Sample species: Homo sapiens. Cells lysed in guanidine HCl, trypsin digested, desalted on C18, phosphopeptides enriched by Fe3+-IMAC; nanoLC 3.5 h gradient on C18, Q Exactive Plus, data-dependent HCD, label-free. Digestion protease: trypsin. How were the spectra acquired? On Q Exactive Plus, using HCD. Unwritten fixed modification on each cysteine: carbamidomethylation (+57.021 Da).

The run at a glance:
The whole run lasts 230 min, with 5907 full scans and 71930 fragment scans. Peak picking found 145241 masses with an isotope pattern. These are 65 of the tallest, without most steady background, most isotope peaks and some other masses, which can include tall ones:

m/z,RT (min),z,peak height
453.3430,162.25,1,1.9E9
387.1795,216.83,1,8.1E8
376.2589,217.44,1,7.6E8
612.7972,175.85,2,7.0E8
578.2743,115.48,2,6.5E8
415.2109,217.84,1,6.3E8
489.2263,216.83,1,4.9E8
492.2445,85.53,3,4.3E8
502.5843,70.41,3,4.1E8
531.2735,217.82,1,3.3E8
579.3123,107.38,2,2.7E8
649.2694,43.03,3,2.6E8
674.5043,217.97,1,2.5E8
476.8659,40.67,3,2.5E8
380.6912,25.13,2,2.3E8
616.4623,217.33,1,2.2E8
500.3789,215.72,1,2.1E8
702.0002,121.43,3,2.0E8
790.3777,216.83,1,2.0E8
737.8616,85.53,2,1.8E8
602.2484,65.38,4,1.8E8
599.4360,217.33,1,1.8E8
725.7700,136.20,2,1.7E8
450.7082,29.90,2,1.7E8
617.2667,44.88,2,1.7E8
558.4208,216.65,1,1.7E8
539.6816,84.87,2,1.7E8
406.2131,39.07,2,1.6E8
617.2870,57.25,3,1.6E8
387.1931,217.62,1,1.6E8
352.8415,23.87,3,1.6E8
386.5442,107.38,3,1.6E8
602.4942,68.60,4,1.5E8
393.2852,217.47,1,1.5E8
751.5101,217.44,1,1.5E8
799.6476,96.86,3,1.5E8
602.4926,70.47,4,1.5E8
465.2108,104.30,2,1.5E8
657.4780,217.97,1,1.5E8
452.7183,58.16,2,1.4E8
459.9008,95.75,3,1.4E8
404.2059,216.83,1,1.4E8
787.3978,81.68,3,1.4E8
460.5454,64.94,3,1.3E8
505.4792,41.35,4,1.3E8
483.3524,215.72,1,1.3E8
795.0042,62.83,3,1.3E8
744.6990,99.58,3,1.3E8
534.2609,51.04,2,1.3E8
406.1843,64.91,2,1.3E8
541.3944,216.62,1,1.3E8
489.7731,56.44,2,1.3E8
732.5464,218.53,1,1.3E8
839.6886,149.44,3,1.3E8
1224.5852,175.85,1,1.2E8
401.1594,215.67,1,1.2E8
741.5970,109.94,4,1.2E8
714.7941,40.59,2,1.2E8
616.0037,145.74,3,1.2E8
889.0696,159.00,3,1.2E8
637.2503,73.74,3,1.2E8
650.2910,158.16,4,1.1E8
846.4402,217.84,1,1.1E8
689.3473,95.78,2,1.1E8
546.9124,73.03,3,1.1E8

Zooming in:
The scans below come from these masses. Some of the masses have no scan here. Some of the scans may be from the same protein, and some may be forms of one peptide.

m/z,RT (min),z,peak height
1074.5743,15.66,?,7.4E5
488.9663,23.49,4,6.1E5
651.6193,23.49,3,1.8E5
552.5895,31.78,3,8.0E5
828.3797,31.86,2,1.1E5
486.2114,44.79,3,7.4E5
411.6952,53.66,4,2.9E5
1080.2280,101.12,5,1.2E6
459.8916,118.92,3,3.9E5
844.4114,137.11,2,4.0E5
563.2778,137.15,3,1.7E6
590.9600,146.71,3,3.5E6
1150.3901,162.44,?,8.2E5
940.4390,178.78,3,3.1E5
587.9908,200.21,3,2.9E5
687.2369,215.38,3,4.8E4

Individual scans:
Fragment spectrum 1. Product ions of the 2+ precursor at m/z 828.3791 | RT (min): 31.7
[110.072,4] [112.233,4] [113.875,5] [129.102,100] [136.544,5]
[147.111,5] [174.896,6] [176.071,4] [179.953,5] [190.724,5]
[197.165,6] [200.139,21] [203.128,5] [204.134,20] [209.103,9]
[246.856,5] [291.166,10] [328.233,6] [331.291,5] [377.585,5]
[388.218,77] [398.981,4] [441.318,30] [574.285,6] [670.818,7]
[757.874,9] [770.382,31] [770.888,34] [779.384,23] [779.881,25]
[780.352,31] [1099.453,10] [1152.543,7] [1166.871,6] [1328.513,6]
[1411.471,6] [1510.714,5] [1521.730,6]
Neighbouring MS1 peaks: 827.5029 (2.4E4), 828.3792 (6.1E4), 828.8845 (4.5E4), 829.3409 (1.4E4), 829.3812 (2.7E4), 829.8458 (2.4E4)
Candidate: AKKLTS[Phospho]DEEGEPSGK 0.70 or AKKLT[Phospho]SDEEGEPSGK 0.25
Protein: RNA polymerase-associated protein LEO1 (LEO1, Q8WVC0)
Ion assignments under the best match: 129.10 = y_1-H2O; 147.11 = y_1; 200.14 = b_2; 204.13 = y_2; 291.17 = y_3; 328.23 = b_3; 388.22 = y_4; 441.32 = b_4; 574.29 = y_6; 779.38 = precursor-H3PO4++; 779.88 = precursor-H3PO4++ iso1; 1328.51 = y_12

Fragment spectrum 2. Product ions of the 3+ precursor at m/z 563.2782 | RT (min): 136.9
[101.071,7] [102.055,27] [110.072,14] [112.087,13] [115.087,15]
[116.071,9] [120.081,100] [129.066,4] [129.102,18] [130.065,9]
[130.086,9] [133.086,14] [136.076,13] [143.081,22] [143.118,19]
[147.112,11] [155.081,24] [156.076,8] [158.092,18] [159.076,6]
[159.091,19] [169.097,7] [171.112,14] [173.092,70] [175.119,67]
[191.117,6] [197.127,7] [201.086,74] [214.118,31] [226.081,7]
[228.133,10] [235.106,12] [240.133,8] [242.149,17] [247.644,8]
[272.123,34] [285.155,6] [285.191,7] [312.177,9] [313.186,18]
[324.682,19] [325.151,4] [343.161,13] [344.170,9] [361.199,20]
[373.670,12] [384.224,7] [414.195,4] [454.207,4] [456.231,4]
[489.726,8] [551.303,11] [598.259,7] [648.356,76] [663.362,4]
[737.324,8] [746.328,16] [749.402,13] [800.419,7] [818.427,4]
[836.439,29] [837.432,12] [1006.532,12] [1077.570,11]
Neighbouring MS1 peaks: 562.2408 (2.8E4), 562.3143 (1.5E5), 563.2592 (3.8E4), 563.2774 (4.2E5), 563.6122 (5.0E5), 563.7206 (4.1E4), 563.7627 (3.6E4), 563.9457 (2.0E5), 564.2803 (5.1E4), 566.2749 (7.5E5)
Candidate: AEAAAVAGLSTPGS[Phospho]LHR 0.99
Protein: Arf-GAP with GTPase, ANK repeat and PH domain-containing protein 2 (AGAP2, Q99490)
Ion assignments: 101.07 = internal AG-CO; 102.06 = immonium E; 110.07 = immonium H; 112.09 = immonium R-NH3; 115.09 = internal AA-CO; 129.07 = internal AG; 143.08 = internal AA; 143.12 = internal AV-CO; 155.08 = internal PG; 158.09 = y_1-NH3; 171.11 = internal AV; 173.09 = a_2; 175.12 = y_1; 201.09 = b_2; 214.12 = internal AAA; 228.13 = internal VAG; 242.15 = internal AAV; 247.64 = y_4-H3PO4++; 272.12 = b_3; 312.18 = y_2; 313.19 = internal AAAV; 324.68 = y_6-H3PO4++; 325.15 = b_4-H2O; 343.16 = b_4; 373.67 = y_6++; 414.20 = b_5; 551.30 = y_5-H3PO4; 648.36 = y_6-H3PO4; 746.33 = y_6; 749.40 = y_7-H3PO4; 836.44 = y_8-H3PO4; 1006.53 = y_10-H3PO4; 1077.57 = y_11-H3PO4

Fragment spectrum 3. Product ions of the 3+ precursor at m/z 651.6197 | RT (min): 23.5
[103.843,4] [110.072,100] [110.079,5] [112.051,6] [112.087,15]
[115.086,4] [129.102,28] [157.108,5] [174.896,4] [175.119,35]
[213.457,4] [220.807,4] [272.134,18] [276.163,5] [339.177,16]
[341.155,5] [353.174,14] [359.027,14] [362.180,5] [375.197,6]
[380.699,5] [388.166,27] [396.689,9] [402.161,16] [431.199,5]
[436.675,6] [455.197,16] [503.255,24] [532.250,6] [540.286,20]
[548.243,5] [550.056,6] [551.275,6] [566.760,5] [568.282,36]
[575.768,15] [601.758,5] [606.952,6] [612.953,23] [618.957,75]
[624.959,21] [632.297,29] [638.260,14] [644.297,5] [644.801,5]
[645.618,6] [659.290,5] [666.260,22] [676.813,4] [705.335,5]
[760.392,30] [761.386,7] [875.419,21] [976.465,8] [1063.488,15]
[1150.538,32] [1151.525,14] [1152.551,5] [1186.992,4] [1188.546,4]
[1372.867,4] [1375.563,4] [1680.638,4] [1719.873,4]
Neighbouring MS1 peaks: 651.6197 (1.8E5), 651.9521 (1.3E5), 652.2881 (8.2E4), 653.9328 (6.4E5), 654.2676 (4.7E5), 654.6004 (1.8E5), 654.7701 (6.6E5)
Candidate: RDS[Phospho]NLHSSTDKEQAER 0.99
Protein: MAP7 domain-containing protein 3 (MAP7D3, Q8IWC1)
Ion assignments: 110.07 = immonium H; 112.09 = immonium R-NH3; 157.11 = y_1-H2O; 175.12 = y_1; 272.13 = b_2; 341.16 = b_3-H3PO4; 353.17 = b_6-H3PO4++; 375.20 = y_3; 380.70 = y_6++; 396.69 = b_7-H3PO4++; 402.16 = b_6++; 436.68 = b_7-H2O++; 455.20 = b_4-H3PO4; 503.26 = y_4; 532.25 = y_9++; 548.24 = b_10-H3PO4++; 566.76 = y_10-H2O++; 568.28 = b_5-H3PO4; 575.77 = y_10++; 618.96 = precursor-H3PO4+++; 632.30 = y_5; 638.26 = a_5; 644.30 = y_11++; 644.80 = y_11++ iso1; 645.62 = precursor-H2O+++; 666.26 = b_5; 676.81 = b_12-H3PO4++; 705.34 = b_6-H3PO4; 760.39 = y_6; 875.42 = y_7; 976.47 = y_8; 1063.49 = y_9; 1150.54 = y_10

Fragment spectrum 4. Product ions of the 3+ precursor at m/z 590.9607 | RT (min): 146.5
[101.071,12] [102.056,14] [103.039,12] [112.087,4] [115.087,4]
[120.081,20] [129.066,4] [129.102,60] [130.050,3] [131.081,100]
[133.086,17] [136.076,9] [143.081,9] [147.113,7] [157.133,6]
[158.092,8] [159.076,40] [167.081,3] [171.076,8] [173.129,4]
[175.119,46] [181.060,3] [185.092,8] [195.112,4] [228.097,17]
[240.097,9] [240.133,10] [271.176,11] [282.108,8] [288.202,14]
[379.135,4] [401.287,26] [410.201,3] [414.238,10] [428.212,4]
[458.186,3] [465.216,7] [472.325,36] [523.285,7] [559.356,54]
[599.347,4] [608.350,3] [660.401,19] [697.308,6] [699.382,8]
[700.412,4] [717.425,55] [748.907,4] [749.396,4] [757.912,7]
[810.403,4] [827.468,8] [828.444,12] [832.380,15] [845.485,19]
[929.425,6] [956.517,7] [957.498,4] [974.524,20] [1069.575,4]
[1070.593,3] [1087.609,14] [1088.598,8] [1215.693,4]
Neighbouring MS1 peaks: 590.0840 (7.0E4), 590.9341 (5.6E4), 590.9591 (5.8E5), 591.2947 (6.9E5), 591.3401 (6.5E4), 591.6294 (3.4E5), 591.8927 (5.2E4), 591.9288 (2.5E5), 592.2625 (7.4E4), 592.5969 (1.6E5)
Candidate: SAS[Phospho]TEKLEQGTSALIR 0.75 or SAST[Phospho]EKLEQGTSALIR 0.20
Protein: MAP7 domain-containing protein 3 (MAP7D3, Q8IWC1)
Ion assignments under the best match: 101.07 = immonium Q; 102.06 = immonium E; 112.09 = immonium R-NH3; 131.08 = a_2; 158.09 = y_1-NH3; 159.08 = b_2; 175.12 = y_1; 228.10 = b_3-H3PO4; 271.18 = y_2-NH3; 288.20 = y_2; 401.29 = y_3; 414.24 = y_8-H2O++; 428.21 = internal LEQG; 458.19 = b_5-H3PO4; 472.33 = y_4; 559.36 = y_5; 599.35 = y_11-H2O++; 608.35 = y_11++; 660.40 = y_6; 717.43 = y_7; 757.91 = y_14-H3PO4++; 827.47 = y_8-H2O; 845.49 = y_8; 956.52 = y_9-H2O; 957.50 = y_9-NH3; 974.52 = y_9; 1070.59 = y_10-NH3; 1087.61 = y_10; 1215.69 = y_11

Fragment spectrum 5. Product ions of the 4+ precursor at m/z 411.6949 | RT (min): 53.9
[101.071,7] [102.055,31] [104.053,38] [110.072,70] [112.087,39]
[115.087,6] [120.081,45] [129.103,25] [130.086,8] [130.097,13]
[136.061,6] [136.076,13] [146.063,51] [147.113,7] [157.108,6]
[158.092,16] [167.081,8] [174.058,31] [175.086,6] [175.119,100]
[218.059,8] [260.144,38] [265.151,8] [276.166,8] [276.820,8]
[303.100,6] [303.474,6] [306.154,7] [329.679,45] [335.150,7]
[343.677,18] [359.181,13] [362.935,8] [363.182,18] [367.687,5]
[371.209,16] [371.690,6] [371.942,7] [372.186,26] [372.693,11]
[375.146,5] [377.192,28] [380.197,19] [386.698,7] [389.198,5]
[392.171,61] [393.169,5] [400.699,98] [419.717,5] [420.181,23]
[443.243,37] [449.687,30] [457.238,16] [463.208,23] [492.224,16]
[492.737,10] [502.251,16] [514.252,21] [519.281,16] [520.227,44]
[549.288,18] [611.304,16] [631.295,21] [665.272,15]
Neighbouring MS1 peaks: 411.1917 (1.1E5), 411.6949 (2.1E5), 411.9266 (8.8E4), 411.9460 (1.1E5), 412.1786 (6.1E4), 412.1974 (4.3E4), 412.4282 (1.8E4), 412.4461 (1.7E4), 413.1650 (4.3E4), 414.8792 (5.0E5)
Candidate: RS[Phospho]HSVHGGLLGAGCR 0.55 or RSHS[Phospho]VHGGLLGAGCR 0.45
Protein: Leucine-rich repeat and fibronectin type-III domain-containing protein 4 (LRFN4, Q6PJG9)
Ion assignments under the best match: 110.07 = immonium H; 112.09 = immonium R-NH3; 157.11 = y_1-H2O; 158.09 = y_1-NH3; 175.12 = y_1; 218.06 = internal GC; 335.15 = y_2; 343.68 = b_6-H3PO4++; 372.19 = b_7-H3PO4++; 375.15 = y_3-NH3; 392.17 = y_3; 400.70 = b_8-H3PO4++; 449.69 = b_8++; 457.24 = b_9-H3PO4++; 463.21 = y_4; 520.23 = y_5; 549.29 = b_5-H3PO4

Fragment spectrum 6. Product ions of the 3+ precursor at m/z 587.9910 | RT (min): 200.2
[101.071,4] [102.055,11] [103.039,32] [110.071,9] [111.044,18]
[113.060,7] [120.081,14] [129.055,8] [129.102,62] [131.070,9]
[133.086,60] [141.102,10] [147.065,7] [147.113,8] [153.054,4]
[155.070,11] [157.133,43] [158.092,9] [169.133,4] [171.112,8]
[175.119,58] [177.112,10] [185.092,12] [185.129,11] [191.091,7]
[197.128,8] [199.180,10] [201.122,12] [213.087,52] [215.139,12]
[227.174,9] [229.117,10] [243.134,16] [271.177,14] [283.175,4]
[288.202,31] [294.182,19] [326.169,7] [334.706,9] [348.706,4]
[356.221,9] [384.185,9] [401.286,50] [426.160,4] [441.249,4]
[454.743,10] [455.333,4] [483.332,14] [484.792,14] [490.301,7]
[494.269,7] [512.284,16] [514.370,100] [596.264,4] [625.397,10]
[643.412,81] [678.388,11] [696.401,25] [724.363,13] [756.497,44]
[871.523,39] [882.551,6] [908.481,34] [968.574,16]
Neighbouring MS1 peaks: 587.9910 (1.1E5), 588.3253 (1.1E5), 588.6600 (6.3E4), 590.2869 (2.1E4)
Candidate: ALKGLGS[Phospho]SPDLELLLR 0.60 or ALKGLGSS[Phospho]PDLELLLR 0.35
Protein: Solute carrier family 35 member C2 (SLC35C2, Q9NQQ7)
Ion assignments under the best match: 102.06 = immonium E; 157.13 = a_2; 158.09 = y_1-NH3; 171.11 = internal GL; 175.12 = y_1; 177.11 = b_4-NH3++; 185.09 = internal SP; 185.13 = b_2; 199.18 = internal LL-CO; 201.12 = internal DL-CO; 213.09 = internal PD; 215.14 = internal LE-CO; 227.17 = internal LL; 229.12 = internal DL; 243.13 = internal LE; 271.18 = y_2-NH3; 288.20 = y_2; 326.17 = internal PDL; 348.71 = b_8-H3PO4++; 401.29 = y_3; 454.74 = b_10-H3PO4++; 455.33 = a_5; 483.33 = b_5; 484.79 = y_8++; 514.37 = y_4; 625.40 = y_5-H2O; 643.41 = y_5; 696.40 = b_8-H3PO4; 756.50 = y_6; 871.52 = y_7; 908.48 = b_10-H3PO4; 968.57 = y_8

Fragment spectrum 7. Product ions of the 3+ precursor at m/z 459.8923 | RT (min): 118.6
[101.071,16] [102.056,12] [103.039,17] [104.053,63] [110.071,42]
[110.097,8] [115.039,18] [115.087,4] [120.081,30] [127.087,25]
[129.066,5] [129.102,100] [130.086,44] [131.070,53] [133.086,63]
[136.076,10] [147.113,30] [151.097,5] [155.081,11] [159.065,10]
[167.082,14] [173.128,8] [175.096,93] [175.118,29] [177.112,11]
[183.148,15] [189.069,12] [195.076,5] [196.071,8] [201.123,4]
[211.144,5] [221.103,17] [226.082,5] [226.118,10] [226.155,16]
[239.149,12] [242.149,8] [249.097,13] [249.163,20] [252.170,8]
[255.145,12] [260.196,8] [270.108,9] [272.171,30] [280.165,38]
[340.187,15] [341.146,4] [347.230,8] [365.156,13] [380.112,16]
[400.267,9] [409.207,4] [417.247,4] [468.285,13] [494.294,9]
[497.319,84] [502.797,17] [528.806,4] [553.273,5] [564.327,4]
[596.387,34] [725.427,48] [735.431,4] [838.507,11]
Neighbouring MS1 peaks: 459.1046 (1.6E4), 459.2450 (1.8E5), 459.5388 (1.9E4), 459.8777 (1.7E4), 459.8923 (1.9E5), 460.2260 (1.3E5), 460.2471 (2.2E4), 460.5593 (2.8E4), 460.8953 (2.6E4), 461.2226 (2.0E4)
Candidate: MGSS[Phospho]PLEVPKPR 0.95
Protein: Phosphatidylinositol-3,5-bisphosphate 3-phosphatase MTMR14 (MTMR14, Q8NCE2)
Ion assignments: 102.06 = immonium E; 104.05 = immonium M; 175.12 = y_1; 189.07 = b_2; 249.16 = y_4++; 255.15 = y_2-NH3; 272.17 = y_2; 340.19 = internal PLE; 400.27 = y_3; 468.29 = y_8++; 497.32 = y_4; 502.80 = y_9-H3PO4++; 596.39 = y_5; 725.43 = y_6; 838.51 = y_7

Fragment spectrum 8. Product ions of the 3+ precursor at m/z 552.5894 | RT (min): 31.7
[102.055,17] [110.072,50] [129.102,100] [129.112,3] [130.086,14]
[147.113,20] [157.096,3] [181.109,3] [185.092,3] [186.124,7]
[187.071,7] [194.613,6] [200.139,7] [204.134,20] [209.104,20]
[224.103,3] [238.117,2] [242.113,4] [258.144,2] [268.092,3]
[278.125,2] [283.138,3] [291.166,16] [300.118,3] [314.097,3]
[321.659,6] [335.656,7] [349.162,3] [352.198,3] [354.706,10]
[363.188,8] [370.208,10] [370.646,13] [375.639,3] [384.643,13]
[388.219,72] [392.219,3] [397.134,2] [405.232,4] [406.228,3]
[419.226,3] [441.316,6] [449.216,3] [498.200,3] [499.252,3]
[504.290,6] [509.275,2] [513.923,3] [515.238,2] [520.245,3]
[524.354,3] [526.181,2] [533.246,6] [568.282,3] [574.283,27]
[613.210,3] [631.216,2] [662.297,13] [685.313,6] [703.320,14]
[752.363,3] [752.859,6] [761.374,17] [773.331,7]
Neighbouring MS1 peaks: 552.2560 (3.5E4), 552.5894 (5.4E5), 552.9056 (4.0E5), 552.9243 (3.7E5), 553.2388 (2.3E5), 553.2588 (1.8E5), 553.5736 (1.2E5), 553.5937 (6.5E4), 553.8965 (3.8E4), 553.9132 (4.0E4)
Candidate: AKKLTS[Phospho]DEEGEPSGK 0.65 or AKKLT[Phospho]SDEEGEPSGK 0.35
Protein: RNA polymerase-associated protein LEO1 (LEO1, Q8WVC0)
Ion assignments under the best match: 102.06 = immonium E; 129.10 = y_1-H2O; 130.09 = y_1-NH3; 147.11 = y_1; 186.12 = y_2-H2O; 194.61 = y_4++; 200.14 = b_2; 204.13 = y_2; 224.10 = internal PSG-H2O; 242.11 = internal PSG; 291.17 = y_3; 370.21 = y_4-H2O; 388.22 = y_4; 441.32 = b_4; 499.25 = y_5-H2O; 524.35 = b_5-H2O; 574.28 = y_6; 685.31 = y_7-H2O; 703.32 = y_7

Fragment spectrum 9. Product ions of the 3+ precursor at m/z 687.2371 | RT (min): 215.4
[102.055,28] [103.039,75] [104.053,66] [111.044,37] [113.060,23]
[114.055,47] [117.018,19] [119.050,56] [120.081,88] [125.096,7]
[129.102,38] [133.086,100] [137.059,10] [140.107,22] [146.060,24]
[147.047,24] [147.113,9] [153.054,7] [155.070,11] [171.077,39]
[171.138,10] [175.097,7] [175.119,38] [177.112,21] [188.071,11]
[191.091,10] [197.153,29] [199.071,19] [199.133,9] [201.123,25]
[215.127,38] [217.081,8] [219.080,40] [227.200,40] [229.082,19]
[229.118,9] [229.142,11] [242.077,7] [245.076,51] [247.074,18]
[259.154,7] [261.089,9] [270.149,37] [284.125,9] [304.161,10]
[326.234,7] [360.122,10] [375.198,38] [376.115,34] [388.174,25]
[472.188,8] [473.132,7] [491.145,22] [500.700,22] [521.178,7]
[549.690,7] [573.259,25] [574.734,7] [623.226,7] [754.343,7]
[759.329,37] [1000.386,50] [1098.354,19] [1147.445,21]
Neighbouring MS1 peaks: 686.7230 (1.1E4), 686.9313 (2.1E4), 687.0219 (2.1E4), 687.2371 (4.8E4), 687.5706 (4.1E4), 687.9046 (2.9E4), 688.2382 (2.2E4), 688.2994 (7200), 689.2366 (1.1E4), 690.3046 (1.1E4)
Candidate: [Acetyl]-ADMEDLFGS[Phospho]DADS[Phospho]EAER 0.99
Protein: RNA polymerase-associated protein LEO1 (LEO1, Q8WVC0)
Ion assignments: 102.06 = immonium E; 104.05 = immonium M; 114.06 = b_1; 120.08 = immonium F; 175.12 = y_1; 229.08 = b_2; 304.16 = y_2; 360.12 = b_3; 375.20 = y_3; 376.12 = internal DME; 491.15 = internal DMED; 521.18 = y_9-H3PO4++; 549.69 = y_10-H3PO4++; 573.26 = y_5-H3PO4; 623.23 = y_11-H3PO4++; 759.33 = y_7-H3PO4

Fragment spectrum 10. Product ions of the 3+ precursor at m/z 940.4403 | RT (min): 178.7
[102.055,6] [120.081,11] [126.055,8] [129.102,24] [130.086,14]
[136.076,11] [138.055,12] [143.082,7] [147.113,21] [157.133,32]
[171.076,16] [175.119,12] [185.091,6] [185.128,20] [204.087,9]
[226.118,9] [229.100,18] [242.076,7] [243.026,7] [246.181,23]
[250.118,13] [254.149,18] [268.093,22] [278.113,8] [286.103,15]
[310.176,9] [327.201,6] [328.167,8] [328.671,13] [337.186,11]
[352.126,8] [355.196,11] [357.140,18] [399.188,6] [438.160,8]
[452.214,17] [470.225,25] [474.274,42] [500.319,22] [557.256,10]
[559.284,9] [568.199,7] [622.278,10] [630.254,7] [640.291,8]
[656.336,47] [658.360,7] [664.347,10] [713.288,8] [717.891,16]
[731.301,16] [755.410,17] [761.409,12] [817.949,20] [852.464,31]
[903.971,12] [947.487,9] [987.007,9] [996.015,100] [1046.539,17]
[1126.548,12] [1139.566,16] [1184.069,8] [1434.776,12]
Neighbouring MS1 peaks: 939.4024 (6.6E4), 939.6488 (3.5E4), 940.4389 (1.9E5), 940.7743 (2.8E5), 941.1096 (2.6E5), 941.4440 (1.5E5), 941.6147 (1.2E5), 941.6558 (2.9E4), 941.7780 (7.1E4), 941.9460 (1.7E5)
Candidate: ALS[Phospho]TDCTPSGDLSPLSREPPPSPMVK 0.95
Protein: Arf-GAP with GTPase, ANK repeat and PH domain-containing protein 2 (AGAP2, Q99490)
Ion assignments: 102.06 = immonium E; 129.10 = y_1-H2O; 130.09 = y_1-NH3; 147.11 = y_1; 157.13 = a_2; 185.09 = internal PS; 185.13 = b_2; 229.10 = internal PM; 246.18 = y_2; 254.15 = b_3-H3PO4; 328.17 = internal PMV; 352.13 = b_3; 355.20 = b_4-H3PO4; 357.14 = internal PSGD; 470.23 = b_5-H3PO4; 474.27 = y_4; 557.26 = internal PSGDLS; 568.20 = b_5; 630.25 = b_6-H3PO4; 658.36 = y_6; 717.89 = y_13++; 731.30 = b_7-H3PO4; 755.41 = y_7; 761.41 = y_14++; 817.95 = y_15++; 852.46 = y_8; 903.97 = y_17++; 947.49 = y_18++; 987.01 = y_19-H2O++; 996.02 = y_19++; 1046.54 = y_20++; 1126.55 = y_21++; 1184.07 = y_22++; 1434.78 = y_13

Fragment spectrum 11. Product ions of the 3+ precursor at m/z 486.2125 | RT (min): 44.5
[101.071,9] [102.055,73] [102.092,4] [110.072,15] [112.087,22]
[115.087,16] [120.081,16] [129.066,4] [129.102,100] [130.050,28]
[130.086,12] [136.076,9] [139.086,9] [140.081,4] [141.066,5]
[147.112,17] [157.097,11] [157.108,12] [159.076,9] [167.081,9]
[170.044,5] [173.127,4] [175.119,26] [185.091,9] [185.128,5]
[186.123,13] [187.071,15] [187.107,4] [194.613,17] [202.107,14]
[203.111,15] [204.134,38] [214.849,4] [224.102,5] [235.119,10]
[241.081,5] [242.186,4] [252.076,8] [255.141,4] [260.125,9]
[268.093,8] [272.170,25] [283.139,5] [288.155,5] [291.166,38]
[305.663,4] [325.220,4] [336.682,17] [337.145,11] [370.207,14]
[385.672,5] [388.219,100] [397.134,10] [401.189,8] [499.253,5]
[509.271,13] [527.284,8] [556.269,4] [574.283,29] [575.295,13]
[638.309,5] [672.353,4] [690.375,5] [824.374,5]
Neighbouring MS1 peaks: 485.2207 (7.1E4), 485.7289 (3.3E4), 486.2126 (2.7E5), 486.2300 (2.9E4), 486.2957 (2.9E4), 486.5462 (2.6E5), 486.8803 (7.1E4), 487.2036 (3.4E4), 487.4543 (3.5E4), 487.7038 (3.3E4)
Candidate: KLTS[Phospho]DEEGEPSGK 0.60 or KLT[Phospho]SDEEGEPSGK 0.40
Protein: RNA polymerase-associated protein LEO1 (LEO1, Q8WVC0)
Ion assignments under the best match: 102.06 = immonium E; 129.10 = y_1-H2O; 130.09 = y_1-NH3; 147.11 = y_1; 186.12 = y_2-H2O; 187.11 = y_2-NH3; 194.61 = y_4++; 204.13 = y_2; 242.19 = b_2; 291.17 = y_3; 325.22 = b_3-H2O; 370.21 = y_4-H2O; 388.22 = y_4; 499.25 = y_5-H2O; 527.28 = b_5-H3PO4; 556.27 = y_6-H2O; 574.28 = y_6

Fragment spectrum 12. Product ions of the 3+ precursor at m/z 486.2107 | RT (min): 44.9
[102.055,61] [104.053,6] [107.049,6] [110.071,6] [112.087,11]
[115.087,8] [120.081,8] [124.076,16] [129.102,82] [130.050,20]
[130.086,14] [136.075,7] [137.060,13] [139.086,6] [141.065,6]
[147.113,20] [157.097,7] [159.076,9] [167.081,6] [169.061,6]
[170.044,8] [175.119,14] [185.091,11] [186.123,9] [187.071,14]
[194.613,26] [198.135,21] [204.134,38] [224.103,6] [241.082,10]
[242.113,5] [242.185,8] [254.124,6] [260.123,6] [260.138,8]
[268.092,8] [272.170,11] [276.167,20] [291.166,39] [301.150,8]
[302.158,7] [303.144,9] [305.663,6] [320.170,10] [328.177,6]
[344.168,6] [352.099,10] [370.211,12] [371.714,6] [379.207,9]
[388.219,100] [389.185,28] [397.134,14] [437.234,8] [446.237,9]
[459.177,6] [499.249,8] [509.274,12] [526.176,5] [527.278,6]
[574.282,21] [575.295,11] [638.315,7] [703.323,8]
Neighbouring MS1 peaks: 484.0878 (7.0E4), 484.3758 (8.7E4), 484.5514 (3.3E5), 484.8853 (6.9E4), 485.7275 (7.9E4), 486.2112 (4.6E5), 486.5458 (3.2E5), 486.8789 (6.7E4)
Candidate: KLTS[Phospho]DEEGEPSGK 0.60 or KLT[Phospho]SDEEGEPSGK 0.35
Protein: RNA polymerase-associated protein LEO1 (LEO1, Q8WVC0)
Ion assignments under the best match: 102.06 = immonium E; 129.10 = y_1-H2O; 130.09 = y_1-NH3; 147.11 = y_1; 186.12 = y_2-H2O; 194.61 = y_4++; 204.13 = y_2; 224.10 = internal PSG-H2O; 242.11 = internal PSG; 242.19 = b_2; 291.17 = y_3; 370.21 = y_4-H2O; 388.22 = y_4; 499.25 = y_5-H2O; 527.28 = b_5-H3PO4; 574.28 = y_6; 703.32 = y_7

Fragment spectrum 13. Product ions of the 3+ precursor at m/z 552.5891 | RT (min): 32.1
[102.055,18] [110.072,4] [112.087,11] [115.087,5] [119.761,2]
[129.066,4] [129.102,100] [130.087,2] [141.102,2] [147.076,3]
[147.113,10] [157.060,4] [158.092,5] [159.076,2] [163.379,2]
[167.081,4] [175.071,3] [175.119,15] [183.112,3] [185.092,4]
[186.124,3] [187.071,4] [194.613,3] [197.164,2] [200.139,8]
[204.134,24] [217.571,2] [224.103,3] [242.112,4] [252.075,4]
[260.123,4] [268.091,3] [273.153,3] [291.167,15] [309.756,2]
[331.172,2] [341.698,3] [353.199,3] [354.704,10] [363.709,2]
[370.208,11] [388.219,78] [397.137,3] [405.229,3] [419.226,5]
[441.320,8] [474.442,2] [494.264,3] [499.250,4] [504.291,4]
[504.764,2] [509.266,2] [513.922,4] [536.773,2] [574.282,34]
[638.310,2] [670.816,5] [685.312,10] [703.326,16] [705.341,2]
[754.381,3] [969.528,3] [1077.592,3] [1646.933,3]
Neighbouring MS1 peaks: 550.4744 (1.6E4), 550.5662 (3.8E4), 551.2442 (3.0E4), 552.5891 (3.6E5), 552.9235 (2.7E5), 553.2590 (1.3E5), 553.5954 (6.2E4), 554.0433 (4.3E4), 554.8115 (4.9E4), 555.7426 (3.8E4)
Candidate: AKKLTS[Phospho]DEEGEPSGK 0.70 or AKKLT[Phospho]SDEEGEPSGK 0.30
Protein: RNA polymerase-associated protein LEO1 (LEO1, Q8WVC0)
Ion assignments under the best match: 102.06 = immonium E; 129.10 = y_1-H2O; 130.09 = y_1-NH3; 147.11 = y_1; 159.08 = internal EG-CO; 167.08 = internal PS-H2O; 183.11 = b_2-NH3; 185.09 = internal PS; 186.12 = y_2-H2O; 187.07 = internal EG; 194.61 = y_4++; 200.14 = b_2; 204.13 = y_2; 224.10 = internal PSG-H2O; 242.11 = internal PSG; 273.15 = y_3-H2O; 291.17 = y_3; 363.71 = b_7-H3PO4++; 370.21 = y_4-H2O; 388.22 = y_4; 441.32 = b_4; 499.25 = y_5-H2O; 574.28 = y_6; 685.31 = y_7-H2O; 703.33 = y_7

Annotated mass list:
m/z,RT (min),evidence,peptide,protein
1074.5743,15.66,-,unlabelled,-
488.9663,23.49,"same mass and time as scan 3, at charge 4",RDS[Phospho]NLHSSTDKEQAER,MAP7D3
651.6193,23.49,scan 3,RDS[Phospho]NLHSSTDKEQAER,MAP7D3
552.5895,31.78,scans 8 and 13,AKKLTS[Phospho]DEEGEPSGK (site uncertain),LEO1
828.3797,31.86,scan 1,AKKLTS[Phospho]DEEGEPSGK (site uncertain),LEO1
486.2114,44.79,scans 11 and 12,KLTS[Phospho]DEEGEPSGK (site uncertain),LEO1
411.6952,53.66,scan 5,RS[Phospho]HSVHGGLLGAGCR (site uncertain),LRFN4
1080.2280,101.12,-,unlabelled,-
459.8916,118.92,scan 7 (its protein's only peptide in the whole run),MGSS[Phospho]PLEVPKPR,MTMR14 (rests on one peptide)
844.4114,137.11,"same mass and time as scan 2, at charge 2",AEAAAVAGLSTPGS[Phospho]LHR,AGAP2
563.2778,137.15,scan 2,AEAAAVAGLSTPGS[Phospho]LHR,AGAP2
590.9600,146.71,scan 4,SAS[Phospho]TEKLEQGTSALIR (site uncertain),MAP7D3
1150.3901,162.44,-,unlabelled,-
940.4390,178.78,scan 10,ALS[Phospho]TDCTPSGDLSPLSREPPPSPMVK,AGAP2
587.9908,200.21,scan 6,ALKGLGS[Phospho]SPDLELLLR (site uncertain),SLC35C2
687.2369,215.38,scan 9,[Acetyl]-ADMEDLFGS[Phospho]DADS[Phospho]EAER,LEO1

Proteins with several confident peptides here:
- Scans 1, 8, 9, 11, 12 and 13: 3 peptides of RNA polymerase-associated protein LEO1 (LEO1, Q8WVC0). These scans cover residues 2-18 and 625-639 of its 666 residues.
- Scans 2 and 10: 2 peptides of Arf-GAP with GTPase, ANK repeat and PH domain-containing protein 2 (AGAP2, Q99490). These scans cover residues 625-641 and 806-831 of its 1192 residues.
- Scans 3 and 4: 2 peptides of MAP7 domain-containing protein 3 (MAP7D3, Q8IWC1). These scans cover residues 183-198 and 227-242 of its 876 residues.